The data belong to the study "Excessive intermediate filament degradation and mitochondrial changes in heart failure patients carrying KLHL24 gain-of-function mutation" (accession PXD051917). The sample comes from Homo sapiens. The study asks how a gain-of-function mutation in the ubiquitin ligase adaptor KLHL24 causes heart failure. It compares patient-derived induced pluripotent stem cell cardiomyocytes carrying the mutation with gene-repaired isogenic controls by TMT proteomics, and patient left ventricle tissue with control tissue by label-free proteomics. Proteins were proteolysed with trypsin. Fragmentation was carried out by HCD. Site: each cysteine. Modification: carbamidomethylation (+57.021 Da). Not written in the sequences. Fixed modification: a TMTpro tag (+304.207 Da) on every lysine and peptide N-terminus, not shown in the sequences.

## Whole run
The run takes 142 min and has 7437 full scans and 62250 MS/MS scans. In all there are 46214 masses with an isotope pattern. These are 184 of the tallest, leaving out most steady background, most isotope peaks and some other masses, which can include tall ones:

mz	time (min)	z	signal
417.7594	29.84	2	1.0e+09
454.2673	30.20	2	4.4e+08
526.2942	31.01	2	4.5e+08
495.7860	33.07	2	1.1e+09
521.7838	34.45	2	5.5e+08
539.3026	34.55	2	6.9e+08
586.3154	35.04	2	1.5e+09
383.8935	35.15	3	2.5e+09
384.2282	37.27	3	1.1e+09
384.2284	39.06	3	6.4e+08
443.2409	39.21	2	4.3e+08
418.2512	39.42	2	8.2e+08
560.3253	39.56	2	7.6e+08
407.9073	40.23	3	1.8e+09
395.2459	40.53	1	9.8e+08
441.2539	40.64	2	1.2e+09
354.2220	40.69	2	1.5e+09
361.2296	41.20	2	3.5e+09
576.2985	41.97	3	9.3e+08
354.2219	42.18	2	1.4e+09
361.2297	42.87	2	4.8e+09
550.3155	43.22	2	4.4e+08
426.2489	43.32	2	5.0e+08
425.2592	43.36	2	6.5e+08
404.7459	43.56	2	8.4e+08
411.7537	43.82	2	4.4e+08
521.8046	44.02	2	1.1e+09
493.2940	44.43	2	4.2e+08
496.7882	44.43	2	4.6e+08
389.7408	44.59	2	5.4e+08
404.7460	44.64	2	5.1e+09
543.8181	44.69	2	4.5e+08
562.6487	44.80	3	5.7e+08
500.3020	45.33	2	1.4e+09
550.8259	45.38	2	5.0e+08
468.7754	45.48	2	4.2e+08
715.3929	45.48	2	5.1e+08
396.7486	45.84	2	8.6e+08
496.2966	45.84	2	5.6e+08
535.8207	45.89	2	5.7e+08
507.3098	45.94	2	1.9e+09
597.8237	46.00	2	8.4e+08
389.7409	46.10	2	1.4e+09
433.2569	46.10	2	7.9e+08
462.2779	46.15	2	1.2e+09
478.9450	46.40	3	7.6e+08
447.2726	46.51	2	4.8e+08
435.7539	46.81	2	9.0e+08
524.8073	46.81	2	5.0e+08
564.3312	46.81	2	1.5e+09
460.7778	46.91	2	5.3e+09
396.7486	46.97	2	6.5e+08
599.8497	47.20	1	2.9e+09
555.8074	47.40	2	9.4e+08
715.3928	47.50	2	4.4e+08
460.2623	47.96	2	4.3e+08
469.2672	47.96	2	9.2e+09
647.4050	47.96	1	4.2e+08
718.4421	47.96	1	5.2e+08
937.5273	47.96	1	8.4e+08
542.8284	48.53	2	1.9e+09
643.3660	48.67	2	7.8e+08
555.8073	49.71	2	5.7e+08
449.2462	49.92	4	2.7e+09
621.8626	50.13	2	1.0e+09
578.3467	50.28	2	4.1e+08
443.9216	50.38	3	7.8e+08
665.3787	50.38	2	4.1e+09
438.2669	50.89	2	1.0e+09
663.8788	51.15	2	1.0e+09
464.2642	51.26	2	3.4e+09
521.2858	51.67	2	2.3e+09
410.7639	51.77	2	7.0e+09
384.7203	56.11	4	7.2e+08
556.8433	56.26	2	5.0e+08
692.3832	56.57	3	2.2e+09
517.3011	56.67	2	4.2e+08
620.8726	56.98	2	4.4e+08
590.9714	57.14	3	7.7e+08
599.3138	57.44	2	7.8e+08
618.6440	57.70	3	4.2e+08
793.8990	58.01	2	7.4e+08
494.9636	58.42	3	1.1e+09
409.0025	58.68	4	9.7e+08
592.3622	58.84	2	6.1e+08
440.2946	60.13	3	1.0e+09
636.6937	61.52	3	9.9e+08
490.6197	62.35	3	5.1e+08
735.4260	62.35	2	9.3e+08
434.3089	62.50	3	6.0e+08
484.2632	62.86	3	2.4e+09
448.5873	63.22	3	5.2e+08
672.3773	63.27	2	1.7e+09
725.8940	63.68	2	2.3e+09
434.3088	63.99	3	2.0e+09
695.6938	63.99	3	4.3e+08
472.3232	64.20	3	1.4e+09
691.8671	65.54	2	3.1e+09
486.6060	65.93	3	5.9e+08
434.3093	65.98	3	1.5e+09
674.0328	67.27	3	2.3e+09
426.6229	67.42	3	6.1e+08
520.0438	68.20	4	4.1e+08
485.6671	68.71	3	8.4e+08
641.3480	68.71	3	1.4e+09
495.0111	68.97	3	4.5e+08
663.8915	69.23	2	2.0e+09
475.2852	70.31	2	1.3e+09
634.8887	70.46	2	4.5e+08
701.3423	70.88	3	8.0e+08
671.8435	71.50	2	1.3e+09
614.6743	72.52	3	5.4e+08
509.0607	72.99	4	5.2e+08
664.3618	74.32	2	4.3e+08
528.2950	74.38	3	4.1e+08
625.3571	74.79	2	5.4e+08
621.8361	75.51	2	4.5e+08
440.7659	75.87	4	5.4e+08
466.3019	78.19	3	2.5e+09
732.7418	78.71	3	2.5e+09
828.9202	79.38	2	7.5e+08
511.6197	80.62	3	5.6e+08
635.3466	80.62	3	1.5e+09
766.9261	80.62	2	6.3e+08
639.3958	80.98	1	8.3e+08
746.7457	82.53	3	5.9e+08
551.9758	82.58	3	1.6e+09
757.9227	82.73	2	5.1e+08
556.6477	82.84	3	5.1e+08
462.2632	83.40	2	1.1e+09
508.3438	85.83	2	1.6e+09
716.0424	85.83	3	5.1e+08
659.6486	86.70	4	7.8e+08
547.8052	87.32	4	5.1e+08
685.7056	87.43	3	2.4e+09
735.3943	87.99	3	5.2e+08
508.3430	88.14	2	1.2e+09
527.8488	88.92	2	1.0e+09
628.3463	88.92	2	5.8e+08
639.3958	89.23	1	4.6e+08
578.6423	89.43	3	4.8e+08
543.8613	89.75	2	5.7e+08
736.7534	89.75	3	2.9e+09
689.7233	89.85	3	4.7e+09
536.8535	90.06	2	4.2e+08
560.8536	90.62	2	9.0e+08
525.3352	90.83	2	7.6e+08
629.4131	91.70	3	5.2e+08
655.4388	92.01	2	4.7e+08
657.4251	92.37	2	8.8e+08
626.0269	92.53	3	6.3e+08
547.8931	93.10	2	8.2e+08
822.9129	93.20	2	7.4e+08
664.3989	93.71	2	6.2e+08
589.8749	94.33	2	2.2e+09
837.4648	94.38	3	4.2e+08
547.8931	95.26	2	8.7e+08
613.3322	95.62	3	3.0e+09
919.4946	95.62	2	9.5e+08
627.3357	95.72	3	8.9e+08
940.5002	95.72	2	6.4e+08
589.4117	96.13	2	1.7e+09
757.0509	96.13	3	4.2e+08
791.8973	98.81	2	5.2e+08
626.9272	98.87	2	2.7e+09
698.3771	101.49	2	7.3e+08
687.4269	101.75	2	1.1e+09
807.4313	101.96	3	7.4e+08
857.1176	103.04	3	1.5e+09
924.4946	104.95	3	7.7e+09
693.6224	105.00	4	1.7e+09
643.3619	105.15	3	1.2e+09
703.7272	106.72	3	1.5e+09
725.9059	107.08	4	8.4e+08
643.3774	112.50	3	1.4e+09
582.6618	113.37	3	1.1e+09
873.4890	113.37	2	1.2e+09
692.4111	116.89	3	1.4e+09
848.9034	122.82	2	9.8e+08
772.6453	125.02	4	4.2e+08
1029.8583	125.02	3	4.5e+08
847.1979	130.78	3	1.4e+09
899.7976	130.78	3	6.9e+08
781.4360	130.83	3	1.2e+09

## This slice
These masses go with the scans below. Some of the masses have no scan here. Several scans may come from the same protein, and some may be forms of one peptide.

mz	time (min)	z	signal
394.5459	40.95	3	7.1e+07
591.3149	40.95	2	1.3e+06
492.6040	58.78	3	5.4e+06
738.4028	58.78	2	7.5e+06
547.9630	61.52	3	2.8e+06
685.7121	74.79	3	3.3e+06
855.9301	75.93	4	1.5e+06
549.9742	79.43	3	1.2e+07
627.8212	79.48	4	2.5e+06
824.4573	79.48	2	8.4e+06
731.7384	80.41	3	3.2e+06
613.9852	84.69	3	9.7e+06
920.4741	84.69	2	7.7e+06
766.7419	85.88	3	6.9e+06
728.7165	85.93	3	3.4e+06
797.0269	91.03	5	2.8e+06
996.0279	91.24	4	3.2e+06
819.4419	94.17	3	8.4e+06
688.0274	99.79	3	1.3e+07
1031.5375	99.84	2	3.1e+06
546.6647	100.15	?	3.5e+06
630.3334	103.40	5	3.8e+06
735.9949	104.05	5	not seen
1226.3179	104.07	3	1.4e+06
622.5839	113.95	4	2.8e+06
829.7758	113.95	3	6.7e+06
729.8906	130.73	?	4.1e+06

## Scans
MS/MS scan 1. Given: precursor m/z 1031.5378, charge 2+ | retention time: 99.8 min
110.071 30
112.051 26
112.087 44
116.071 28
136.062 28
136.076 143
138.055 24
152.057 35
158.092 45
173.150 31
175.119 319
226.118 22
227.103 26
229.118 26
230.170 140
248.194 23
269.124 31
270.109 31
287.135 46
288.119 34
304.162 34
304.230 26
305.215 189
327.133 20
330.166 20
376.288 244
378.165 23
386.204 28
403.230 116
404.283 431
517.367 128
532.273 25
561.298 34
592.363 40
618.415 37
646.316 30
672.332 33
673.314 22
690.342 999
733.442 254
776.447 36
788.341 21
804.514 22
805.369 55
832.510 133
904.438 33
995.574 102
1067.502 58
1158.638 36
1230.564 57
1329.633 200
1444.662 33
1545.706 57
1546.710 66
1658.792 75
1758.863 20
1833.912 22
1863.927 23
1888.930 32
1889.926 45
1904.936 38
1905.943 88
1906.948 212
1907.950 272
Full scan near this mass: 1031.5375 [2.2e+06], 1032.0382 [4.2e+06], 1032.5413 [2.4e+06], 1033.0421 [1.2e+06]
Proposed peptide: VITDVYYVDGTEVER
P(correct): 0.99
Source protein: TP53-binding protein 1 (TP53BP1, Q12888)
Matched peaks:
m/z 175.119: y(1)
m/z 304.162: y(2)
m/z 403.230: y(3)
m/z 532.273: y(4)
m/z 690.342: y(6)
m/z 805.369: y(7)
m/z 904.438: y(8)
m/z 1067.502: y(9)
m/z 1230.564: y(10)
m/z 1329.633: y(11)
m/z 1444.662: y(12)
m/z 1545.706: y(13)
m/z 1658.792: y(14)
m/z 404.283: b(1)
m/z 517.367: b(2)
m/z 618.415: b(3)
m/z 733.442: b(4)
m/z 832.510: b(5)
m/z 995.574: b(6)
m/z 1158.638: b(7)
m/z 158.092: y(1)-NH3
m/z 287.135: y(2)-NH3
m/z 386.204: y(3)-NH3
m/z 672.332: y(6)-H2O
m/z 673.314: y(6)-NH3
m/z 788.341: y(7)-NH3
m/z 376.288: a(1)
m/z 804.514: a(5)
m/z 229.118: internal-EV
m/z 270.109: internal-GTE-H2O
m/z 288.119: internal-GTE
m/z 327.133: internal-YY
m/z 330.166: internal-ITD
m/z 378.165: internal-DVY
m/z 112.087: imm R-NH3
m/z 136.076: imm Y
m/z 305.215: intact tag
m/z 1546.710: y(13) M+1

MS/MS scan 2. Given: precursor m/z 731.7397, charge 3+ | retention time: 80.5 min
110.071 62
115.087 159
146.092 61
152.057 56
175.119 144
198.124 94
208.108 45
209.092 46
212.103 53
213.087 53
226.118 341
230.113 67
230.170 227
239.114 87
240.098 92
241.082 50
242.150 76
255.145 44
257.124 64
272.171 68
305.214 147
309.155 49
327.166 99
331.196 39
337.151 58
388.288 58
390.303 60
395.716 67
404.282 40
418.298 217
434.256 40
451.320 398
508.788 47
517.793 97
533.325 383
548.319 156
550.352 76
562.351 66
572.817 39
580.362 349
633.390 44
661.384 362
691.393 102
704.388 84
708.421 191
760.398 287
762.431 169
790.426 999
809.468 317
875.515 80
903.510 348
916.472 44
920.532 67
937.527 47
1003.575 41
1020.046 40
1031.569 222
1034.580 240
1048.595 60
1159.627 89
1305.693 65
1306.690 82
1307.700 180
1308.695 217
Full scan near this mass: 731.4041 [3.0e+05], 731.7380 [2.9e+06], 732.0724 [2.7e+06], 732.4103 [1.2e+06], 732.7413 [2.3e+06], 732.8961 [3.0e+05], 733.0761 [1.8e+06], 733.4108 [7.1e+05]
Proposed peptide: LDQELQQPQTQEK
P(correct): 0.99
Source protein: TP53-binding protein 1 (TP53BP1, Q12888)
Matched peaks:
m/z 451.320: y(1)
m/z 580.362: y(2)
m/z 708.421: y(3)
m/z 809.468: y(4)
m/z 937.527: y(5)
m/z 1034.580: y(6)
m/z 517.793: y(6)^2
m/z 418.298: b(1)
m/z 533.325: b(2)
m/z 661.384: b(3)
m/z 790.426: b(4)
m/z 903.510: b(5)
m/z 1031.569: b(6)
m/z 1159.627: b(7)
m/z 562.351: y(2)-H2O
m/z 691.393: y(3)-NH3
m/z 508.788: y(6)-H2O^2
m/z 572.817: y(7)-H2O^2
m/z 390.303: a(1)
m/z 633.390: a(3)
m/z 762.431: a(4)
m/z 875.515: a(5)
m/z 1003.575: a(6)
m/z 198.124: internal-QP-CO
m/z 212.103: internal-QT-H2O
m/z 226.118: internal-QP
m/z 230.113: internal-QT
m/z 242.150: internal-LQ
m/z 257.124: internal-QQ
m/z 309.155: internal-PQT-H2O
m/z 327.166: internal-PQT
m/z 305.214: intact tag

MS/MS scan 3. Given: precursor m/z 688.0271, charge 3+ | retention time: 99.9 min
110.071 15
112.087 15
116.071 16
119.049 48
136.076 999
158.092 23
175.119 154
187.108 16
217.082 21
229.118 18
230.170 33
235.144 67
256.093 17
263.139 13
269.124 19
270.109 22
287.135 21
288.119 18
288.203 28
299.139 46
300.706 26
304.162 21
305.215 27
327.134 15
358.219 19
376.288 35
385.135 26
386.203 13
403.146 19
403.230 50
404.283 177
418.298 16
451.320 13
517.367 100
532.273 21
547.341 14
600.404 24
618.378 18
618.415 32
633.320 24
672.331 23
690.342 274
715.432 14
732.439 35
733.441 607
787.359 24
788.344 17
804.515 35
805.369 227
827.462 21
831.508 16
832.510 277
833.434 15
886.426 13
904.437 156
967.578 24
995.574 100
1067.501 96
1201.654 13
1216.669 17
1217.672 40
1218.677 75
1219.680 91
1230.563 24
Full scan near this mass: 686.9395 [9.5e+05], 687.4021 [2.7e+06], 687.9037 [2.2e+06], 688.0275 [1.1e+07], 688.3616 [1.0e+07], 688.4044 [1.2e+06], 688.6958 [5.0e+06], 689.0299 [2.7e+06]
The same neutral mass as scan 1, at another charge and at about the same time. The peaks in common include scan 1's y(2), y(3), y(4), y(6), y(7), y(8), y(9) and y(10).
Proposed peptide: VITDVYYVDGTEVER
P(correct): 0.99
Source protein: TP53-binding protein 1 (TP53BP1, Q12888)
Matched peaks:
m/z 175.119: y(1)
m/z 304.162: y(2)
m/z 403.230: y(3)
m/z 532.273: y(4)
m/z 633.320: y(5)
m/z 690.342: y(6)
m/z 805.369: y(7)
m/z 904.437: y(8)
m/z 1067.501: y(9)
m/z 1230.563: y(10)
m/z 404.283: b(1)
m/z 517.367: b(2)
m/z 618.415: b(3)
m/z 733.441: b(4)
m/z 832.510: b(5)
m/z 995.574: b(6)
m/z 158.092: y(1)-NH3
m/z 287.135: y(2)-NH3
m/z 386.203: y(3)-NH3
m/z 672.331: y(6)-H2O
m/z 787.359: y(7)-H2O
m/z 788.344: y(7)-NH3
m/z 886.426: y(8)-H2O
m/z 600.404: b(3)-H2O
m/z 715.432: b(4)-H2O
m/z 376.288: a(1)
m/z 804.515: a(5)
m/z 967.578: a(6)
m/z 217.082: internal-TD
m/z 229.118: internal-EV
m/z 235.144: internal-VY-CO
m/z 263.139: internal-VY
m/z 270.109: internal-GTE-H2O
m/z 288.119: internal-GTE
m/z 299.139: internal-YY-CO
m/z 327.134: internal-YY
m/z 403.146: internal-DGTE
m/z 112.087: imm R-NH3
m/z 136.076: imm Y
m/z 305.215: intact tag

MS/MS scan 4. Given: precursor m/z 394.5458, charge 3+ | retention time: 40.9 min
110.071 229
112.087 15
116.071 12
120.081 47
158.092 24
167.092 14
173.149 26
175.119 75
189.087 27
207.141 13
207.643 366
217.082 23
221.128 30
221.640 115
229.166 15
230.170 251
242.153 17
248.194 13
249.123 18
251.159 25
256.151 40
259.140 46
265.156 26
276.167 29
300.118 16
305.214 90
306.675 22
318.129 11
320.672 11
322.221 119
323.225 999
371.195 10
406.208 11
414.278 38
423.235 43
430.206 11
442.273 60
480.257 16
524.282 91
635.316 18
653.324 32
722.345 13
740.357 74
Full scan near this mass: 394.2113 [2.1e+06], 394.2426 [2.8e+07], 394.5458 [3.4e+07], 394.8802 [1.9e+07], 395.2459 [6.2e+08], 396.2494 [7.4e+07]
Proposed peptide: HSETFTR
P(correct): 0.99
Source protein: COP9 signalosome complex subunit 3 (COPS3, Q9UNS2)
Matched peaks:
m/z 175.119: y(1)
m/z 276.167: y(2)
m/z 423.235: y(3)
m/z 524.282: y(4)
m/z 653.324: y(5)
m/z 740.357: y(6)
m/z 442.273: b(1)
m/z 221.640: b(1)^2
m/z 265.156: b(2)^2
m/z 158.092: y(1)-NH3
m/z 259.140: y(2)-NH3
m/z 406.208: y(3)-NH3
m/z 635.316: y(5)-H2O
m/z 722.345: y(6)-H2O
m/z 256.151: b(2)-H2O^2
m/z 320.672: b(3)-H2O^2
m/z 371.195: b(4)-H2O^2
m/z 414.278: a(1)
m/z 300.118: internal-SET-H2O
m/z 318.129: internal-SET
m/z 110.071: imm H
m/z 112.087: imm R-NH3
m/z 120.081: imm F
m/z 305.214: intact tag

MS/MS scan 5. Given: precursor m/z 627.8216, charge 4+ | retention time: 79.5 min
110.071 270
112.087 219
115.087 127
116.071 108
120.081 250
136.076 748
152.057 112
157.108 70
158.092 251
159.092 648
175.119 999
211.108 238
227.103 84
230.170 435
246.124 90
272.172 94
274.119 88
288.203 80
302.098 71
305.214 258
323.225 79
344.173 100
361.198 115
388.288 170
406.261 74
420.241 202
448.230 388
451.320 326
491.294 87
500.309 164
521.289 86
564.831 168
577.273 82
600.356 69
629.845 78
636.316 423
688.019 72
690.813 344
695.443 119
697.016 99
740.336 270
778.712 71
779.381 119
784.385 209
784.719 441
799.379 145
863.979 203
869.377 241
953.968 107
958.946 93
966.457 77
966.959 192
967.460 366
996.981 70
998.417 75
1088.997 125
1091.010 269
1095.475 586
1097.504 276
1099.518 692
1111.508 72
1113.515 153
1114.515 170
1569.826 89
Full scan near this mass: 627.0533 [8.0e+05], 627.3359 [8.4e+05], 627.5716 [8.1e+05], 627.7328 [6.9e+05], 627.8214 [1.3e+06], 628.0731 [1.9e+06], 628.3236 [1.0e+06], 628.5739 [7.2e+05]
Proposed peptide: DFKEERPEEYESWR
P(correct): 0.99
Source protein: Elongin-A (ELOA, Q14241)
Matched peaks:
m/z 175.119: y(1)
m/z 361.198: y(2)
m/z 448.230: y(3)
m/z 577.273: y(4)
m/z 740.336: y(5)
m/z 869.377: y(6)
m/z 998.417: y(7)
m/z 1095.475: y(8)
m/z 690.813: y(10)^2
m/z 697.016: y(13)^3
m/z 420.241: b(1)
m/z 500.309: b(3)^2
m/z 564.831: b(4)^2
m/z 157.108: y(1)-H2O
m/z 158.092: y(1)-NH3
m/z 344.173: y(2)-NH3
m/z 227.103: internal-PE
m/z 246.124: internal-SW-CO
m/z 274.119: internal-SW
m/z 112.087: imm R-NH3
m/z 120.081: imm F
m/z 136.076: imm Y
m/z 159.092: imm W
m/z 305.214: intact tag

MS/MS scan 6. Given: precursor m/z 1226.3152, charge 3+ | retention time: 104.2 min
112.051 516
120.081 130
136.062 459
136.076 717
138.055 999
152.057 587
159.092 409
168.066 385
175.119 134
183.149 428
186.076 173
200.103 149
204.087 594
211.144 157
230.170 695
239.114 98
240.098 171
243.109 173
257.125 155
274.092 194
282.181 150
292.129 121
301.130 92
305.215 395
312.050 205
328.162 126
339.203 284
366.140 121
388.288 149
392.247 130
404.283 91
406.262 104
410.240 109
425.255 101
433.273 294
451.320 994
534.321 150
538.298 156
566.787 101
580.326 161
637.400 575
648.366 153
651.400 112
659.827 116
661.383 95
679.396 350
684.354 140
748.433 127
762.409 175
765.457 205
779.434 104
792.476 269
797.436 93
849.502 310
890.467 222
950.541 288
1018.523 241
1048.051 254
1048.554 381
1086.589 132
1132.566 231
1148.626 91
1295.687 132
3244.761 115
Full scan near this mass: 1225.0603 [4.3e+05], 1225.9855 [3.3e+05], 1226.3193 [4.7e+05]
Proposed peptide: TSSVLGMSVESAPAVEEEKGEELEQK picked at isotope +1
P(correct): 0.65
Could also be: TSSVLGMSVESAPAVEEEKGEELEQ(deam)K (0.20)
Source protein: TP53-binding protein 1 (TP53BP1, Q12888)
Matched peaks (first sequence):
m/z 451.320: y(1)
m/z 950.541: y(5)
m/z 406.262: b(1)
m/z 580.326: b(3)
m/z 679.396: b(4)
m/z 792.476: b(5)
m/z 849.502: b(6)
m/z 1295.687: b(10)
m/z 661.383: b(4)-H2O
m/z 1148.626: b(9)-H2O
m/z 651.400: a(4)
m/z 305.215: intact tag

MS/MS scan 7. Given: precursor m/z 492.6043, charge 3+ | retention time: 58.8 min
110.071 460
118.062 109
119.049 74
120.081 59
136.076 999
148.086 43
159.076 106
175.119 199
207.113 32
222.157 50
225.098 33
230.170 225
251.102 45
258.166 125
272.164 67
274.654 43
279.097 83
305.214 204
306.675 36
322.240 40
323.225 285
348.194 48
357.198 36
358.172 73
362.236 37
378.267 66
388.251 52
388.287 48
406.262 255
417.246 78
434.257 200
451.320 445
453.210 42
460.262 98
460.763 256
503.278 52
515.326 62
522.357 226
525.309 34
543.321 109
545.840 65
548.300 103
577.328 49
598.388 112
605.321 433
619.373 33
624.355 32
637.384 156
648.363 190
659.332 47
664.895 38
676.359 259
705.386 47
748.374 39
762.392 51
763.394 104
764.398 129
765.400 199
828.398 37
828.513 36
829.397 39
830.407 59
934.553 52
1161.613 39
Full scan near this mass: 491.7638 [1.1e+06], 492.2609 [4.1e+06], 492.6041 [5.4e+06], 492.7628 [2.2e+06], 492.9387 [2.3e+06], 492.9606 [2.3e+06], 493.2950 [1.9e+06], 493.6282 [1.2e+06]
Proposed peptide: ENGAYDAK
P(correct): 0.99
Source protein: COP9 signalosome complex subunit 3 (COPS3, Q9UNS2)
Matched peaks:
m/z 451.320: y(1)
m/z 522.357: y(2)
m/z 637.384: y(3)
m/z 434.257: b(1)
m/z 548.300: b(2)
m/z 605.321: b(3)
m/z 676.359: b(4)
m/z 619.373: y(3)-H2O
m/z 659.332: b(4)-NH3
m/z 406.262: a(1)
m/z 577.328: a(3)
m/z 648.363: a(4)
m/z 251.102: internal-YD-CO
m/z 279.097: internal-YD
m/z 136.076: imm Y
m/z 305.214: intact tag

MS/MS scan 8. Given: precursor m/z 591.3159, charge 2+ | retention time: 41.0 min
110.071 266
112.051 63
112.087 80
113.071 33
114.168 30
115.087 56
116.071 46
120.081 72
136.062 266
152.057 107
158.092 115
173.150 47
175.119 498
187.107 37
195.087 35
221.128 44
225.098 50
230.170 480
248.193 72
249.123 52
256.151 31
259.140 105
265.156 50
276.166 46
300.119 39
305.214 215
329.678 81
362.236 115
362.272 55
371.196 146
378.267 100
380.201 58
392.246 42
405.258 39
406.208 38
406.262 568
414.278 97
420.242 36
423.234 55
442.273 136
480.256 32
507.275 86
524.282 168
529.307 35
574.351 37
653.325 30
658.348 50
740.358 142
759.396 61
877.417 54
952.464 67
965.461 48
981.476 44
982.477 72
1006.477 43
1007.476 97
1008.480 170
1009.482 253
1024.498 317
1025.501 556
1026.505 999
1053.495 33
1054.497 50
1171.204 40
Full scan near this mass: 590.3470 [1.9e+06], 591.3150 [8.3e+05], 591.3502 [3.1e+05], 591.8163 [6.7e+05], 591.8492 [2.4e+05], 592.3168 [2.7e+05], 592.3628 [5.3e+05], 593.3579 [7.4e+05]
The same neutral mass as scan 4, in a different charge state and at about the same time. Shared peaks include that scan's b(1), y(1), y(2), y(3), y(4), y(5) and y(6).
Proposed peptide: HSETFTR
P(correct): 0.99
Source protein: COP9 signalosome complex subunit 3 (COPS3, Q9UNS2)
Matched peaks:
m/z 175.119: y(1)
m/z 276.166: y(2)
m/z 423.234: y(3)
m/z 524.282: y(4)
m/z 653.325: y(5)
m/z 740.358: y(6)
m/z 442.273: b(1)
m/z 529.307: b(2)
m/z 658.348: b(3)
m/z 759.396: b(4)
m/z 380.201: b(4)^2
m/z 158.092: y(1)-NH3
m/z 259.140: y(2)-NH3
m/z 406.208: y(3)-NH3
m/z 371.196: b(4)-H2O^2
m/z 414.278: a(1)
m/z 110.071: imm H
m/z 112.087: imm R-NH3
m/z 120.081: imm F
m/z 305.214: intact tag

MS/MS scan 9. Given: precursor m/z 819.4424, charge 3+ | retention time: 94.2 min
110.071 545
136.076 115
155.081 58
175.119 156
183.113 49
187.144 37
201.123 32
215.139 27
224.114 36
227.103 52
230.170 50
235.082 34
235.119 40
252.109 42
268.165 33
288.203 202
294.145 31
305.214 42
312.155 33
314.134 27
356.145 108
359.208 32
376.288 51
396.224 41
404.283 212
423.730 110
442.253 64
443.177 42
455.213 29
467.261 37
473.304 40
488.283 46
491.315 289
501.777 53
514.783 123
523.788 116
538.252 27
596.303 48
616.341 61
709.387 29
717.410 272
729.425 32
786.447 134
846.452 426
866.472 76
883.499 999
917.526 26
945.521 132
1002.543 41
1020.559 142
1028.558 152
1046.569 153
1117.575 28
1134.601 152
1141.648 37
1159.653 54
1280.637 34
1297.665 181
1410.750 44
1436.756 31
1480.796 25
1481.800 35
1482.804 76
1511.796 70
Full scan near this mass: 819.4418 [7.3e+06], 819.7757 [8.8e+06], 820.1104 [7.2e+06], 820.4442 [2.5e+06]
Proposed peptide: VSPEEVTIYNHPGIQAELR
P(correct): 0.99
Source protein: Nuclear pore membrane glycoprotein 210 (NUP210, Q8TEM1)
Matched peaks:
m/z 175.119: y(1)
m/z 288.203: y(2)
m/z 488.283: y(4)
m/z 616.341: y(5)
m/z 729.425: y(6)
m/z 786.447: y(7)
m/z 883.499: y(8)
m/z 442.253: y(8)^2
m/z 1020.559: y(9)
m/z 1134.601: y(10)
m/z 1297.665: y(11)
m/z 1410.750: y(12)
m/z 1511.796: y(13)
m/z 404.283: b(1)
m/z 491.315: b(2)
m/z 717.410: b(4)
m/z 846.452: b(5)
m/z 945.521: b(6)
m/z 1046.569: b(7)
m/z 1159.653: b(8)
m/z 1436.756: b(10)
m/z 866.472: y(8)-NH3
m/z 1002.543: y(9)-H2O
m/z 501.777: y(9)-H2O^2
m/z 1117.575: y(10)-NH3
m/z 1280.637: y(11)-NH3
m/z 473.304: b(2)-H2O
m/z 1028.558: b(7)-H2O
m/z 1141.648: b(8)-H2O
m/z 376.288: a(1)
m/z 917.526: a(6)
m/z 155.081: internal-PG
m/z 183.113: internal-VT-H2O
m/z 187.144: internal-TI-CO
m/z 201.123: internal-VT
m/z 215.139: internal-TI
m/z 224.114: internal-NH-CO
m/z 227.103: internal-PE
m/z 235.119: internal-HP
m/z 252.109: internal-NH
m/z 268.165: internal-PGI
m/z 314.134: internal-SPE
m/z 356.145: internal-PEE
m/z 396.224: internal-PGIQ
m/z 443.177: internal-SPEE
m/z 455.213: internal-PEEV
m/z 467.261: internal-PGIQA
m/z 596.303: internal-PGIQAE
m/z 110.071: imm H
m/z 136.076: imm Y
m/z 305.214: intact tag

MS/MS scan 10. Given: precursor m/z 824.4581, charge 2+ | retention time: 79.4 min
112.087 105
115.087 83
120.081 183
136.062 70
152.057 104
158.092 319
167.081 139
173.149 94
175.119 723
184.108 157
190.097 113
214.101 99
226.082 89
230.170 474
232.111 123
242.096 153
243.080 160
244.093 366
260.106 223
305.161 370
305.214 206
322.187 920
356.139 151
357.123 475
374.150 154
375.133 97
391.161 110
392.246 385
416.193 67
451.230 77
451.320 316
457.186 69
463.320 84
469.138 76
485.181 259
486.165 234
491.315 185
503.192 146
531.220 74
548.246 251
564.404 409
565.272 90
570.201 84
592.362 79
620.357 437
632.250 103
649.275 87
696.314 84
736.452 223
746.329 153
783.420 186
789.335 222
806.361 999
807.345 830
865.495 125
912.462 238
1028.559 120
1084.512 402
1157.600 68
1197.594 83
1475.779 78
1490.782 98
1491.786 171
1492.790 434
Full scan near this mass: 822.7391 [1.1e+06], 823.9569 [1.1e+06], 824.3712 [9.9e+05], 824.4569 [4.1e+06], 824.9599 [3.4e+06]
Proposed peptide: SVEYEGDLK
P(correct): 0.99
Source protein: TP53-binding protein 1 (TP53BP1, Q12888)
Matched peaks:
m/z 451.320: y(1)
m/z 564.404: y(2)
m/z 736.452: y(4)
m/z 865.495: y(5)
m/z 1028.559: y(6)
m/z 1157.600: y(7)
m/z 392.246: b(1)
m/z 491.315: b(2)
m/z 620.357: b(3)
m/z 783.420: b(4)
m/z 912.462: b(5)
m/z 1084.512: b(7)
m/z 1197.594: b(8)
m/z 463.320: a(2)
m/z 592.362: a(3)
m/z 305.214: intact tag

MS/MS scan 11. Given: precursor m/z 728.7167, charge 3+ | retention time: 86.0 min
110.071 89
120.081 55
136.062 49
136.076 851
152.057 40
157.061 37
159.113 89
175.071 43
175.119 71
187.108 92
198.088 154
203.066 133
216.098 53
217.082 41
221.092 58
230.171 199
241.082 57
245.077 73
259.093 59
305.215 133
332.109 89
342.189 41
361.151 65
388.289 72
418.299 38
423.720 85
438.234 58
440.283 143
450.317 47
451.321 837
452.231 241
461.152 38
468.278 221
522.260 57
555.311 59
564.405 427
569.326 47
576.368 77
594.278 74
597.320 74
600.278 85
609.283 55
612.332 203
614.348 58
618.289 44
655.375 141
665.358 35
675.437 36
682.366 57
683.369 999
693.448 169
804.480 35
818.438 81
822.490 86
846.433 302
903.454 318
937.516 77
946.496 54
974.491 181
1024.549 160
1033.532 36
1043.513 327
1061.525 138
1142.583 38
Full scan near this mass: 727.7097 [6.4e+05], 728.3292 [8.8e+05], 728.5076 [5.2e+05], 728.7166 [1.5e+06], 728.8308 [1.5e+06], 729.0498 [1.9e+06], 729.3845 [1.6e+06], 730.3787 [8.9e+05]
Proposed peptide: YSGAYGASVSDEELK
P(correct): 0.99
Source protein: MICOS complex subunit MIC19 (CHCHD3, Q9NX63)
Matched peaks:
m/z 451.321: y(1)
m/z 564.405: y(2)
m/z 693.448: y(3)
m/z 822.490: y(4)
m/z 937.516: y(5)
m/z 1024.549: y(6)
m/z 468.278: b(1)
m/z 555.311: b(2)
m/z 612.332: b(3)
m/z 683.369: b(4)
m/z 846.433: b(5)
m/z 903.454: b(6)
m/z 974.491: b(7)
m/z 1061.525: b(8)
m/z 675.437: y(3)-H2O
m/z 804.480: y(4)-H2O
m/z 597.320: y(8)-NH3^2
m/z 665.358: b(4)-H2O
m/z 1043.513: b(8)-H2O
m/z 1142.583: b(9)-H2O
m/z 440.283: a(1)
m/z 655.375: a(4)
m/z 818.438: a(5)
m/z 946.496: a(7)
m/z 1033.532: a(8)
m/z 159.113: internal-SV-CO
m/z 175.071: internal-SD-CO
m/z 187.108: internal-SV
m/z 198.088: internal-SGA-H2O
m/z 203.066: internal-SD
m/z 216.098: internal-SGA
m/z 217.082: internal-DE-CO
m/z 221.092: internal-YG
m/z 241.082: internal-EE-H2O
m/z 245.077: internal-DE
m/z 259.093: internal-EE
m/z 332.109: internal-SDE
m/z 461.152: internal-SDEE
m/z 136.076: imm Y
m/z 305.215: intact tag

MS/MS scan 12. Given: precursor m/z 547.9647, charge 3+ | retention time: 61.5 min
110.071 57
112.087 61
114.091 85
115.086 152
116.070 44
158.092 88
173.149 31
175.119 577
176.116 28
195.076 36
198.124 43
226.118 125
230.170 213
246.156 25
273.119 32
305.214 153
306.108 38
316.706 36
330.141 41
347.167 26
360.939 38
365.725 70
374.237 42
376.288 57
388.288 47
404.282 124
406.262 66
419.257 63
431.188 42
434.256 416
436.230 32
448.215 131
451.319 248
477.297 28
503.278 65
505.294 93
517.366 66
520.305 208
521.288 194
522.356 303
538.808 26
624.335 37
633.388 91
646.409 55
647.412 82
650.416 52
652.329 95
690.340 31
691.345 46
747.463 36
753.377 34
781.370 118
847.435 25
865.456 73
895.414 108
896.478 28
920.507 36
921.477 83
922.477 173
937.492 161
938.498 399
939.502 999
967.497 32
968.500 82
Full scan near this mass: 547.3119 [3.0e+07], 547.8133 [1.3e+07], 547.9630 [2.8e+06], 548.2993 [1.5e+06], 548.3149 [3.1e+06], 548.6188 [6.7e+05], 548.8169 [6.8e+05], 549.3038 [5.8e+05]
Proposed peptide: ESMENPQAK
P(correct): 0.99
Source protein: Calmodulin-regulated spectrin-associated protein 2 (CAMSAP2, Q08AD1)
Matched peaks:
m/z 451.319: y(1)
m/z 522.356: y(2)
m/z 650.416: y(3)
m/z 747.463: y(4)
m/z 374.237: y(4)^2
m/z 434.256: b(1)
m/z 521.288: b(2)
m/z 652.329: b(3)
m/z 781.370: b(4)
m/z 895.414: b(5)
m/z 633.388: y(3)-NH3
m/z 365.725: y(4)-NH3^2
m/z 503.278: b(2)-H2O
m/z 406.262: a(1)
m/z 624.335: a(3)
m/z 753.377: a(4)
m/z 305.214: intact tag
Likely co-fragmented peptide: VLETGDR, charge 2, m/z 547.31; its peaks: y(1) 175.119, y(3) 347.167, y(4) 448.215, b(2) 517.366, b(3) 646.409, y(6) 690.340

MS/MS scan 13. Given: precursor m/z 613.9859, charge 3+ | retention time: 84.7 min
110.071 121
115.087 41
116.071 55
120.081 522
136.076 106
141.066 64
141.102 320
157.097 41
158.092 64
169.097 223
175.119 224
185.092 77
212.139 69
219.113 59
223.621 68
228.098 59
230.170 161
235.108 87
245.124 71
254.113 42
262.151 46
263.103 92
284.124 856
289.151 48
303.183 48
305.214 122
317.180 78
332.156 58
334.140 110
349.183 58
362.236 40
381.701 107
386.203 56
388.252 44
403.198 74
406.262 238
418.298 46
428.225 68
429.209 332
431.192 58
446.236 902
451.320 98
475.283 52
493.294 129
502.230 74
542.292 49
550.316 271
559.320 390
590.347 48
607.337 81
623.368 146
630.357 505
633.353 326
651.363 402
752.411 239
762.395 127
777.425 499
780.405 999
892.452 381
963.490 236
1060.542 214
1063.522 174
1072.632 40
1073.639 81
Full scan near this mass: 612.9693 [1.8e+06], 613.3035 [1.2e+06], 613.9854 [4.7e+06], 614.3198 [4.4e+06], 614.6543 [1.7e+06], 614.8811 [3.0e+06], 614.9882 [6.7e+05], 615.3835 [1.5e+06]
Proposed peptide: TSGTEPADFALPSSR
P(correct): 0.99
Source protein: TP53-binding protein 1 (TP53BP1, Q12888)
Matched peaks:
m/z 175.119: y(1)
m/z 262.151: y(2)
m/z 349.183: y(3)
m/z 446.236: y(4)
m/z 223.621: y(4)^2
m/z 559.320: y(5)
m/z 630.357: y(6)
m/z 777.425: y(7)
m/z 892.452: y(8)
m/z 963.490: y(9)
m/z 1060.542: y(10)
m/z 406.262: b(1)
m/z 493.294: b(2)
m/z 550.316: b(3)
m/z 651.363: b(4)
m/z 780.405: b(5)
m/z 1063.522: b(8)
m/z 158.092: y(1)-NH3
m/z 245.124: y(2)-NH3
m/z 332.156: y(3)-NH3
m/z 428.225: y(4)-H2O
m/z 429.209: y(4)-NH3
m/z 542.292: y(5)-NH3
m/z 475.283: b(2)-H2O
m/z 633.353: b(4)-H2O
m/z 762.395: b(5)-H2O
m/z 623.368: a(4)
m/z 752.411: a(5)
m/z 141.102: internal-PA-CO
m/z 157.097: internal-PS-CO
m/z 169.097: internal-PA
m/z 185.092: internal-PS
m/z 219.113: internal-FA
m/z 235.108: internal-DF-CO
m/z 263.103: internal-DF
m/z 284.124: internal-PAD
m/z 334.140: internal-ADF
m/z 431.192: internal-PADF
m/z 502.230: internal-PADFA
m/z 120.081: imm F
m/z 305.214: intact tag

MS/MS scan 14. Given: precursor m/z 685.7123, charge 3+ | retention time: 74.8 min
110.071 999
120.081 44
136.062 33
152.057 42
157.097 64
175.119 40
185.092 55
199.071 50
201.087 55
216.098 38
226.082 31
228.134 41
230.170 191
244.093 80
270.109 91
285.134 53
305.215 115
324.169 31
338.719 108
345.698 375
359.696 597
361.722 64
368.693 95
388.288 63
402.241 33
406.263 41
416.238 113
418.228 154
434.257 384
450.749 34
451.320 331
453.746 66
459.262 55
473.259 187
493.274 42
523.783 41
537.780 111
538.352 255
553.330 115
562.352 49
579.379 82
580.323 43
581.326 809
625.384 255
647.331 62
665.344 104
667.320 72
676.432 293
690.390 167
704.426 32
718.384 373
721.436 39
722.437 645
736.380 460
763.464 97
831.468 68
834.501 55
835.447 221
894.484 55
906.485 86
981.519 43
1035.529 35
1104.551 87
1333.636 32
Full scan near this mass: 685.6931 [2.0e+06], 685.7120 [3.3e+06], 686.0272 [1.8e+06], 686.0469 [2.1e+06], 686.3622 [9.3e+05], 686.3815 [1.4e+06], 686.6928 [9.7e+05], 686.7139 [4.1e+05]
Proposed peptide: N(deam)GSTAVAESVASPQK
P(correct): 0.98
Source protein: TP53-binding protein 1 (TP53BP1, Q12888)
Matched peaks:
m/z 451.320: y(1)
m/z 579.379: y(2)
m/z 676.432: y(3)
m/z 338.719: y(3)^2
m/z 763.464: y(4)
m/z 834.501: y(5)
m/z 665.344: b(4)
m/z 736.380: b(5)
m/z 835.447: b(6)
m/z 906.485: b(7)
m/z 1035.529: b(8)
m/z 562.352: y(2)-NH3
m/z 647.331: b(4)-H2O
m/z 1104.551: b(9)-H2O
m/z 305.215: intact tag

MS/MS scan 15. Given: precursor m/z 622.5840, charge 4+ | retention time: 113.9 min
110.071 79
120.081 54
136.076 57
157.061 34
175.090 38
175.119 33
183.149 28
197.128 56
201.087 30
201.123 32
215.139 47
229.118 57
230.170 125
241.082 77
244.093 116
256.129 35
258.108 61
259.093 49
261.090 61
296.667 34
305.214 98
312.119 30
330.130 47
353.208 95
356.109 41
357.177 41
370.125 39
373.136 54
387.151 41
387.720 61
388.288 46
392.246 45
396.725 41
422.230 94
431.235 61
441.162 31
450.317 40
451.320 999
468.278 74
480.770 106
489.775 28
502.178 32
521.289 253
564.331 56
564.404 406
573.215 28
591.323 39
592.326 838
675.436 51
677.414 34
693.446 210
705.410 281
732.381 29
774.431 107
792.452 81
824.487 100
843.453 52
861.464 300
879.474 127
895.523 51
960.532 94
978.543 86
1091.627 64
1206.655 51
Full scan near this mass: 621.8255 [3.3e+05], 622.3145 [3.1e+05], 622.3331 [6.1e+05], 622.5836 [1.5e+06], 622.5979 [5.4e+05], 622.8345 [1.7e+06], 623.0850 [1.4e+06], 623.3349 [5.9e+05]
Proposed peptide: SEALSSVLDQEEAMEIK
P(correct): 0.99
Source protein: TP53-binding protein 1 (TP53BP1, Q12888)
Matched peaks:
m/z 451.320: y(1)
m/z 564.404: y(2)
m/z 693.446: y(3)
m/z 824.487: y(4)
m/z 895.523: y(5)
m/z 392.246: b(1)
m/z 521.289: b(2)
m/z 592.326: b(3)
m/z 705.410: b(4)
m/z 879.474: b(6)
m/z 978.543: b(7)
m/z 1091.627: b(8)
m/z 1206.655: b(9)
m/z 675.436: y(3)-H2O
m/z 774.431: b(5)-H2O
m/z 861.464: b(6)-H2O
m/z 960.532: b(7)-H2O
m/z 564.331: a(3)
m/z 677.414: a(4)
m/z 201.087: internal-EA
m/z 201.123: internal-LS
m/z 229.118: internal-LD
m/z 241.082: internal-EE-H2O
m/z 244.093: internal-DQ
m/z 258.108: internal-QE
m/z 259.093: internal-EE
m/z 261.090: internal-ME
m/z 312.119: internal-EEA-H2O
m/z 330.130: internal-EEA
m/z 357.177: internal-LDQ
m/z 373.136: internal-DQE
m/z 387.151: internal-QEE
m/z 502.178: internal-DQEE
m/z 305.214: intact tag

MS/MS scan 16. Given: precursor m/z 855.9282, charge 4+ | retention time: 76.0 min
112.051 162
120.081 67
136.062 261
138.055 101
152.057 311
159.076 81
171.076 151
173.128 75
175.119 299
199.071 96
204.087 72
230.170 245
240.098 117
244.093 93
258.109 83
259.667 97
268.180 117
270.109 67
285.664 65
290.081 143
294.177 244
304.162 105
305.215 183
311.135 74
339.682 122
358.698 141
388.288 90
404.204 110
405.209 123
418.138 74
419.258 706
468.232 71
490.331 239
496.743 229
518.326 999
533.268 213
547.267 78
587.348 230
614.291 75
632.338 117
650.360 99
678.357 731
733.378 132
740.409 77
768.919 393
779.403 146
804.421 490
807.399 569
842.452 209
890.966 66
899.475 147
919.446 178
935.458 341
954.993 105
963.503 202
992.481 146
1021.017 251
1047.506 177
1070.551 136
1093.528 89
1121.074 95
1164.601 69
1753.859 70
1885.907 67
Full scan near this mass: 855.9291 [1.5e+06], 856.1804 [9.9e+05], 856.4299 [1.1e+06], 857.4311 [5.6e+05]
Proposed peptide: NVCEQGTSTVDQNFGKQDATVQTER
P(correct): 0.99
Source protein: TP53-binding protein 1 (TP53BP1, Q12888)
Matched peaks:
m/z 175.119: y(1)
m/z 304.162: y(2)
m/z 405.209: y(3)
m/z 533.268: y(4)
m/z 632.338: y(5)
m/z 733.378: y(6)
m/z 804.421: y(7)
m/z 919.446: y(8)
m/z 1047.506: y(9)
m/z 740.409: y(10)^2
m/z 768.919: y(11)^2
m/z 842.452: y(12)^2
m/z 899.475: y(13)^2
m/z 963.503: y(14)^2
m/z 1021.017: y(15)^2
m/z 1070.551: y(16)^2
m/z 1121.074: y(17)^2
m/z 1164.601: y(18)^2
m/z 419.258: b(1)
m/z 518.326: b(2)
m/z 678.357: b(3)
m/z 807.399: b(4)
m/z 935.458: b(5)
m/z 992.481: b(6)
m/z 1093.528: b(7)
m/z 890.966: y(13)-NH3^2
m/z 954.993: y(14)-NH3^2
m/z 490.331: a(2)
m/z 650.360: a(3)
m/z 779.403: a(4)
m/z 159.076: internal-GT
m/z 240.098: internal-EQ-H2O
m/z 244.093: internal-DQ
m/z 258.109: internal-EQ
m/z 290.081: internal-CE
m/z 418.138: internal-CEQ
m/z 120.081: imm F
m/z 305.215: intact tag

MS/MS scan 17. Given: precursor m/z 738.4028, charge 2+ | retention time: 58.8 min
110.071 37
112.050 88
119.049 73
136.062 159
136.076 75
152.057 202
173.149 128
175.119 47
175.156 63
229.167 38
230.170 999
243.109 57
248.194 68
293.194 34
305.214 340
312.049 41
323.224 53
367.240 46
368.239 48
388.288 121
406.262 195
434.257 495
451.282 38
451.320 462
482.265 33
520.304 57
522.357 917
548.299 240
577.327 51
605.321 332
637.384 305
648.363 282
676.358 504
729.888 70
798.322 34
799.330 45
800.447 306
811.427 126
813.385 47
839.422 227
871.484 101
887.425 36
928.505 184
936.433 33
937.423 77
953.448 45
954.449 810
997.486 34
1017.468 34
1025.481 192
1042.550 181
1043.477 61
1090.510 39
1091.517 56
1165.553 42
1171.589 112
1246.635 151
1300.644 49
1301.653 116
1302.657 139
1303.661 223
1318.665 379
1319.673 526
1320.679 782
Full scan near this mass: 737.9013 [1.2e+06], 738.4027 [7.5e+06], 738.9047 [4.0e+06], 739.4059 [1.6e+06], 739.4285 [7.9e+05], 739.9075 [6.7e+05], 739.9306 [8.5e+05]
The same neutral mass as scan 7, in a different charge state and at about the same time. Shared peaks include that scan's b(1), b(2), b(3), b(4), y(1), y(2) and y(3).
Proposed peptide: ENGAYDAK
P(correct): 0.99
Source protein: COP9 signalosome complex subunit 3 (COPS3, Q9UNS2)
Matched peaks:
m/z 451.320: y(1)
m/z 522.357: y(2)
m/z 637.384: y(3)
m/z 800.447: y(4)
m/z 871.484: y(5)
m/z 928.505: y(6)
m/z 1042.550: y(7)
m/z 434.257: b(1)
m/z 548.299: b(2)
m/z 605.321: b(3)
m/z 676.358: b(4)
m/z 839.422: b(5)
m/z 954.449: b(6)
m/z 1025.481: b(7)
m/z 936.433: b(6)-H2O
m/z 937.423: b(6)-NH3
m/z 406.262: a(1)
m/z 520.304: a(2)
m/z 577.327: a(3)
m/z 648.363: a(4)
m/z 811.427: a(5)
m/z 997.486: a(7)
m/z 729.888: p-NH3^2
m/z 243.109: internal-NGA
m/z 136.076: imm Y
m/z 305.214: intact tag

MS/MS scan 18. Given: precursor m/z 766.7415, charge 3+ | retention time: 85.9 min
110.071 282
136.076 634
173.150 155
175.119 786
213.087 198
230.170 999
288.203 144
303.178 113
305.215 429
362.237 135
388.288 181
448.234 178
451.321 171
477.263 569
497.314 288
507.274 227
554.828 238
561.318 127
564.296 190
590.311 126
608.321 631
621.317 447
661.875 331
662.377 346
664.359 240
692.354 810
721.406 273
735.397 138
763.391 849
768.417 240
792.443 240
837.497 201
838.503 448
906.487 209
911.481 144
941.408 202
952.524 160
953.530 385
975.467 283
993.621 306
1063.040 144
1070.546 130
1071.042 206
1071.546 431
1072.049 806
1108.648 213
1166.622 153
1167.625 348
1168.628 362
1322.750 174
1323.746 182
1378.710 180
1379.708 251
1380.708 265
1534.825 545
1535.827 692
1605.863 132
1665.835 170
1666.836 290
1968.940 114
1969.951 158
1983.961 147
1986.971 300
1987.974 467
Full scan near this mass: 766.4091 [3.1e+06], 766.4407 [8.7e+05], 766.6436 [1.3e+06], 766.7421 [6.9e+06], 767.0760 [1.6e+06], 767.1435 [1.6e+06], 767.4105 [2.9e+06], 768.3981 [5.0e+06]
Proposed peptide: GDSGAAPDVDDKLCLR picked at isotope +1
P(correct): 0.99
Source protein: TP53-binding protein 1 (TP53BP1, Q12888)
Matched peaks:
m/z 175.119: y(1)
m/z 288.203: y(2)
m/z 448.234: y(3)
m/z 561.318: y(4)
m/z 993.621: y(5)
m/z 497.314: y(5)^2
m/z 1108.648: y(6)
m/z 554.828: y(6)^2
m/z 1322.750: y(8)
m/z 661.875: y(8)^2
m/z 1534.825: y(10)
m/z 1605.863: y(11)
m/z 362.237: b(1)
m/z 477.263: b(2)
m/z 564.296: b(3)
m/z 621.317: b(4)
m/z 692.354: b(5)
m/z 763.391: b(6)
m/z 975.467: b(8)
m/z 664.359: a(5)
m/z 735.397: a(6)
m/z 305.215: intact tag
m/z 662.377: y(8)^2 M+1
m/z 1323.746: y(8) M+1
m/z 1535.827: y(10) M+1

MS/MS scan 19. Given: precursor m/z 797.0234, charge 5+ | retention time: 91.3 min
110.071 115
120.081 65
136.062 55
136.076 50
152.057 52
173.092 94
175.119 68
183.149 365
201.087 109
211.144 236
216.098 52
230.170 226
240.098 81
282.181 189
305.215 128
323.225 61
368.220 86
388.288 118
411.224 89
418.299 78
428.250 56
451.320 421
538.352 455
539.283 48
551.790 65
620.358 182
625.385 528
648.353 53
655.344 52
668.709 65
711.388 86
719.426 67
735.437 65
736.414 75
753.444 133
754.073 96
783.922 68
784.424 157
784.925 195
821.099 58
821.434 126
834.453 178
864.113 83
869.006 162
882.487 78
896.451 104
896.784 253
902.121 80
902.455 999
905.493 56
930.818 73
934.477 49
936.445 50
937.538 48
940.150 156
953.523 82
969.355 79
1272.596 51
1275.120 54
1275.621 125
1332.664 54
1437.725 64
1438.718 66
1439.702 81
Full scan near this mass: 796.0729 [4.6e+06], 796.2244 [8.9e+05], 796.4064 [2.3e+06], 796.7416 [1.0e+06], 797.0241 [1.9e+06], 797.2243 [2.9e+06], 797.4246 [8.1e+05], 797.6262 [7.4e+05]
Proposed peptide: LSDVDANTAIKHEEQSNEDIPIAEQSSK
P(correct): 0.99
Source protein: TP53-binding protein 1 (TP53BP1, Q12888)
Matched peaks:
m/z 451.320: y(1)
m/z 538.352: y(2)
m/z 625.385: y(3)
m/z 753.444: y(4)
m/z 882.487: y(5)
m/z 953.523: y(6)
m/z 418.299: b(1)
m/z 620.358: b(3)
m/z 719.426: b(4)
m/z 834.453: b(5)
m/z 905.493: b(6)
m/z 869.006: b(11)^2
m/z 937.538: b(12)^2
m/z 711.388: b(14)^3
m/z 754.073: b(15)^3
m/z 821.099: b(17)^3
m/z 864.113: b(18)^3
m/z 902.455: b(19)^3
m/z 940.150: b(20)^3
m/z 735.437: y(4)-H2O
m/z 736.414: y(4)-NH3
m/z 368.220: y(4)-H2O^2
m/z 173.092: internal-TA
m/z 183.149: internal-IP-CO
m/z 201.087: internal-AE
m/z 211.144: internal-IP
m/z 216.098: internal-NT
m/z 282.181: internal-PIA
m/z 411.224: internal-PIAE
m/z 539.283: internal-PIAEQ
m/z 110.071: imm H
m/z 305.215: intact tag
m/z 821.434: b(17)^3 M+1

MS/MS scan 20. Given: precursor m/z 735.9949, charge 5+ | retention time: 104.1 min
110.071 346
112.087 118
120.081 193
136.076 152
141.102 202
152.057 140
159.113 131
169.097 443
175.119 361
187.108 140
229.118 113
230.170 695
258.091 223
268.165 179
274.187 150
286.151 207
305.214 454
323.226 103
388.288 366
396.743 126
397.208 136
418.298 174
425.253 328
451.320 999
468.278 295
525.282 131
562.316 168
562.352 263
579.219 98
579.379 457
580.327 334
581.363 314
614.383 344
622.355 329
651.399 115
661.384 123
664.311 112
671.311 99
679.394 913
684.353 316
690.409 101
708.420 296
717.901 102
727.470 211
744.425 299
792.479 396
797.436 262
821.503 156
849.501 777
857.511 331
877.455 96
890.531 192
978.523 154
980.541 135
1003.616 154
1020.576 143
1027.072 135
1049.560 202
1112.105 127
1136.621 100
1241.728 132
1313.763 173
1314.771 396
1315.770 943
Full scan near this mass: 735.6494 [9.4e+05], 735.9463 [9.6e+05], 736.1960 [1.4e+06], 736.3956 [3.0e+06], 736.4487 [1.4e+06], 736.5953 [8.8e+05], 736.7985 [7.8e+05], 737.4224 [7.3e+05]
Proposed peptide: TSSVLGMSVESAPAVEEEKGEELEQK
P(correct): 0.90
Source protein: TP53-binding protein 1 (TP53BP1, Q12888)
Matched peaks:
m/z 451.320: y(1)
m/z 579.379: y(2)
m/z 708.420: y(3)
m/z 821.503: y(4)
m/z 1136.621: y(7)
m/z 978.523: y(11)^2
m/z 1112.105: y(14)^2
m/z 580.327: b(3)
m/z 679.394: b(4)
m/z 792.479: b(5)
m/z 849.501: b(6)
m/z 980.541: b(7)
m/z 562.352: y(2)-NH3
m/z 690.409: y(3)-H2O
m/z 562.316: b(3)-H2O
m/z 661.384: b(4)-H2O
m/z 1049.560: b(8)-H2O
m/z 651.399: a(4)
m/z 268.165: internal-PAV
m/z 397.208: internal-PAVE
m/z 305.214: intact tag

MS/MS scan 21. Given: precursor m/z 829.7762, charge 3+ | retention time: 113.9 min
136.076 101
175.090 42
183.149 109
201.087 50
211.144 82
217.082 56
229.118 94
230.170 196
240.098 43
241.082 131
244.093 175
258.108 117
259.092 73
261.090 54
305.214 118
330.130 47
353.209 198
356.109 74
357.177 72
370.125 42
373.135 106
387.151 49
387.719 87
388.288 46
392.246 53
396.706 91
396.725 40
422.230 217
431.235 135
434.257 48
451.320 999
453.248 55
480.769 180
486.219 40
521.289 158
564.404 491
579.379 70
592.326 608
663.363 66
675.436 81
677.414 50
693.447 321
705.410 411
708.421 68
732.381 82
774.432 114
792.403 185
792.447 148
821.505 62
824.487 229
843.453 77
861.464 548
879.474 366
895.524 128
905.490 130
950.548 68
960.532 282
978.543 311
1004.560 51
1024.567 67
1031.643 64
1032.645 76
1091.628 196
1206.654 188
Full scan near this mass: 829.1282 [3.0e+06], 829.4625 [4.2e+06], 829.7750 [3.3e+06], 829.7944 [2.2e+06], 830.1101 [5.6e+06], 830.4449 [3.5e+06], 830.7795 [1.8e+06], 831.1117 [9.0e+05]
The same neutral mass as scan 15, in a different charge state and at about the same time. The peaks in common include that scan's b(7), b(8), b(9), y(1), y(2), y(3), y(4) and y(5).
Proposed peptide: SEALSSVLDQEEAMEIK
P(correct): 0.99
Source protein: TP53-binding protein 1 (TP53BP1, Q12888)
Matched peaks:
m/z 451.320: y(1)
m/z 564.404: y(2)
m/z 693.447: y(3)
m/z 824.487: y(4)
m/z 895.524: y(5)
m/z 1024.567: y(6)
m/z 392.246: b(1)
m/z 521.289: b(2)
m/z 592.326: b(3)
m/z 705.410: b(4)
m/z 792.447: b(5)
m/z 879.474: b(6)
m/z 978.543: b(7)
m/z 1091.628: b(8)
m/z 1206.654: b(9)
m/z 675.436: y(3)-H2O
m/z 774.432: b(5)-H2O
m/z 861.464: b(6)-H2O
m/z 960.532: b(7)-H2O
m/z 677.414: a(4)
m/z 950.548: a(7)
m/z 201.087: internal-EA
m/z 229.118: internal-LD
m/z 240.098: internal-QE-H2O
m/z 241.082: internal-EE-H2O
m/z 244.093: internal-DQ
m/z 258.108: internal-QE
m/z 259.092: internal-EE
m/z 261.090: internal-ME
m/z 330.130: internal-EEA
m/z 357.177: internal-LDQ
m/z 373.135: internal-DQE
m/z 387.151: internal-QEE
m/z 486.219: internal-LDQE
m/z 305.214: intact tag
Likely co-fragmented peptide: ETQELVSEAYPILEQK, charge 3, m/z 829.13; its peaks: y(2) 579.379, b(3) 663.363, y(3) 708.421, b(4) 792.403, y(4) 821.505, b(5) 905.490, b(6) 1004.560, y(6) 1031.643

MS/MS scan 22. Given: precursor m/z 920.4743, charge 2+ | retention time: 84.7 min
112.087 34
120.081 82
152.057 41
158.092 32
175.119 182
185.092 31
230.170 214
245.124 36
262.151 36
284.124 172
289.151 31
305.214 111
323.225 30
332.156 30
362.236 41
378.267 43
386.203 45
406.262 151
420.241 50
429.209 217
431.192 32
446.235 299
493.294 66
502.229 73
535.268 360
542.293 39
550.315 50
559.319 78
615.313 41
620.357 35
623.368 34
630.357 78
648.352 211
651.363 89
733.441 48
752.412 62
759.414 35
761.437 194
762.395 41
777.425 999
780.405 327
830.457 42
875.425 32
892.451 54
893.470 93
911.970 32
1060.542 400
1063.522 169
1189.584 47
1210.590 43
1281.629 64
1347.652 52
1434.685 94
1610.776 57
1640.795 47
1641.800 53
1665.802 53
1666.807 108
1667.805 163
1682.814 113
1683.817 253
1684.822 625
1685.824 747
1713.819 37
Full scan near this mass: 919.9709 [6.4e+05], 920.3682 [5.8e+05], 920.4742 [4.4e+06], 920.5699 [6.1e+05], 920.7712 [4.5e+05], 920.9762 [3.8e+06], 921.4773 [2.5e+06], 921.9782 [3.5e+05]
The same neutral mass as scan 13, in a different charge state and at about the same time. The peaks in common include that scan's y(1), y(2), y(4), y(5), y(6), y(7), y(8) and y(10).
Proposed peptide: TSGTEPADFALPSSR
P(correct): 0.99
Source protein: TP53-binding protein 1 (TP53BP1, Q12888)
Matched peaks:
m/z 175.119: y(1)
m/z 262.151: y(2)
m/z 446.235: y(4)
m/z 559.319: y(5)
m/z 630.357: y(6)
m/z 777.425: y(7)
m/z 892.451: y(8)
m/z 1060.542: y(10)
m/z 1189.584: y(11)
m/z 1347.652: y(13)
m/z 1434.685: y(14)
m/z 406.262: b(1)
m/z 493.294: b(2)
m/z 550.315: b(3)
m/z 651.363: b(4)
m/z 780.405: b(5)
m/z 1063.522: b(8)
m/z 1210.590: b(9)
m/z 1281.629: b(10)
m/z 158.092: y(1)-NH3
m/z 245.124: y(2)-NH3
m/z 332.156: y(3)-NH3
m/z 429.209: y(4)-NH3
m/z 542.293: y(5)-NH3
m/z 759.414: y(7)-H2O
m/z 875.425: y(8)-NH3
m/z 762.395: b(5)-H2O
m/z 378.267: a(1)
m/z 623.368: a(4)
m/z 752.412: a(5)
m/z 185.092: internal-PS
m/z 284.124: internal-PAD
m/z 431.192: internal-PADF
m/z 502.229: internal-PADFA
m/z 615.313: internal-PADFAL
m/z 112.087: imm R-NH3
m/z 120.081: imm F
m/z 305.214: intact tag

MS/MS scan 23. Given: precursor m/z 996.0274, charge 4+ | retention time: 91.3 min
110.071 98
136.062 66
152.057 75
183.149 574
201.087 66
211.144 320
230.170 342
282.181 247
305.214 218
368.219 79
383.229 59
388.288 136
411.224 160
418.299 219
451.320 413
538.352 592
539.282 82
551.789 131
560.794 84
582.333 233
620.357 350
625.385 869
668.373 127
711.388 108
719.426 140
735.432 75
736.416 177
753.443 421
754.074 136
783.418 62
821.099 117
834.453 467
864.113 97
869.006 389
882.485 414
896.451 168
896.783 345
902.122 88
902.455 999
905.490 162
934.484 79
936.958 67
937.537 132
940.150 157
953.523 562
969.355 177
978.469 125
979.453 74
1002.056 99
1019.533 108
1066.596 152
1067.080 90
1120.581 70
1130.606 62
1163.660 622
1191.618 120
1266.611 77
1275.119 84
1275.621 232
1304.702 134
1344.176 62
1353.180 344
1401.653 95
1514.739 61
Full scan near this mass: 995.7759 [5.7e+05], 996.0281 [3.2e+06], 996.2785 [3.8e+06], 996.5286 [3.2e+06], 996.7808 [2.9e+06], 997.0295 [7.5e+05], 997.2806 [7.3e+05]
The same neutral mass as scan 19, in a different charge state and at about the same time. The peaks in common include that scan's b(19)^3, b(20)^3, y(1), y(2), y(3), y(4), y(5) and y(6).
Proposed peptide: LSDVDANTAIKHEEQSNEDIPIAEQSSK
P(correct): 0.99
Source protein: TP53-binding protein 1 (TP53BP1, Q12888)
Matched peaks:
m/z 451.320: y(1)
m/z 538.352: y(2)
m/z 625.385: y(3)
m/z 753.443: y(4)
m/z 882.485: y(5)
m/z 953.523: y(6)
m/z 1163.660: y(8)
m/z 582.333: y(8)^2
m/z 418.299: b(1)
m/z 620.357: b(3)
m/z 719.426: b(4)
m/z 834.453: b(5)
m/z 905.490: b(6)
m/z 1019.533: b(7)
m/z 1120.581: b(8)
m/z 1191.618: b(9)
m/z 1304.702: b(10)
m/z 869.006: b(11)^2
m/z 937.537: b(12)^2
m/z 1002.056: b(13)^2
m/z 668.373: b(13)^3
m/z 711.388: b(14)^3
m/z 1130.606: b(15)^2
m/z 754.074: b(15)^3
m/z 821.099: b(17)^3
m/z 864.113: b(18)^3
m/z 1353.180: b(19)^2
m/z 902.455: b(19)^3
m/z 940.150: b(20)^3
m/z 735.432: y(4)-H2O
m/z 736.416: y(4)-NH3
m/z 368.219: y(4)-H2O^2
m/z 1344.176: b(19)-H2O^2
m/z 183.149: internal-IP-CO
m/z 201.087: internal-AE
m/z 211.144: internal-IP
m/z 282.181: internal-PIA
m/z 411.224: internal-PIAE
m/z 539.282: internal-PIAEQ
m/z 110.071: imm H
m/z 305.214: intact tag

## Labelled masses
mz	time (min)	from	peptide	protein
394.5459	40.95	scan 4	HSETFTR	COPS3
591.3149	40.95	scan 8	HSETFTR	COPS3
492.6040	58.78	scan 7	ENGAYDAK	COPS3
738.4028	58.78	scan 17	ENGAYDAK	COPS3
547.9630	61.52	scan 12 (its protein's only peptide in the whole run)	ESMENPQAK	CAMSAP2 (rests on one peptide)
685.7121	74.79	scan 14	N(deam)GSTAVAESVASPQK	TP53BP1
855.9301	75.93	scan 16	NVCEQGTSTVDQNFGKQDATVQTER	TP53BP1
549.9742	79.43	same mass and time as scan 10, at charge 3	SVEYEGDLK	TP53BP1
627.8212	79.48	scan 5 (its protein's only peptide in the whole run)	DFKEERPEEYESWR	ELOA (rests on one peptide)
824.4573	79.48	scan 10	SVEYEGDLK	TP53BP1
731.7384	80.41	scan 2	LDQELQQPQTQEK	TP53BP1
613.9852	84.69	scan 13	TSGTEPADFALPSSR	TP53BP1
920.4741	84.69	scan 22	TSGTEPADFALPSSR	TP53BP1
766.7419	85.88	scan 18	GDSGAAPDVDDKLCLR picked at isotope +1	TP53BP1
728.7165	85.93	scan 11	YSGAYGASVSDEELK	CHCHD3
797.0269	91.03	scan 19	LSDVDANTAIKHEEQSNEDIPIAEQSSK	TP53BP1
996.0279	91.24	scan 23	LSDVDANTAIKHEEQSNEDIPIAEQSSK	TP53BP1
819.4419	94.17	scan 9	VSPEEVTIYNHPGIQAELR	NUP210
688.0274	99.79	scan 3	VITDVYYVDGTEVER	TP53BP1
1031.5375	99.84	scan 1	VITDVYYVDGTEVER	TP53BP1
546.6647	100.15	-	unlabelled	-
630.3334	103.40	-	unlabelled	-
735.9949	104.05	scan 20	TSSVLGMSVESAPAVEEEKGEELEQK	TP53BP1
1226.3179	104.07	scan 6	TSSVLGMSVESAPAVEEEKGEELEQK picked at isotope +1 (uncertain)	TP53BP1
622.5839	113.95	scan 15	SEALSSVLDQEEAMEIK	TP53BP1
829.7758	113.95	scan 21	SEALSSVLDQEEAMEIK	TP53BP1
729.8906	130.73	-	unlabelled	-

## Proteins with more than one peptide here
- Scans 1, 2, 3, 6, 10, 13, 14, 15, 16, 18, 19, 20, 21, 22 and 23: 10 peptides of TP53-binding protein 1 (TP53BP1, Q12888). These scans cover residues 117-142, 207-234, 635-651, 809-817, 846-858, 973-988, 1017-1031, 1176-1200, 1253-1267 and 1341-1355 of its 1972 residues.
- Scans 4, 7, 8 and 17: 2 peptides of COP9 signalosome complex subunit 3 (COPS3, Q9UNS2). These scans cover residues 172-179 and 282-288 of its 423 residues.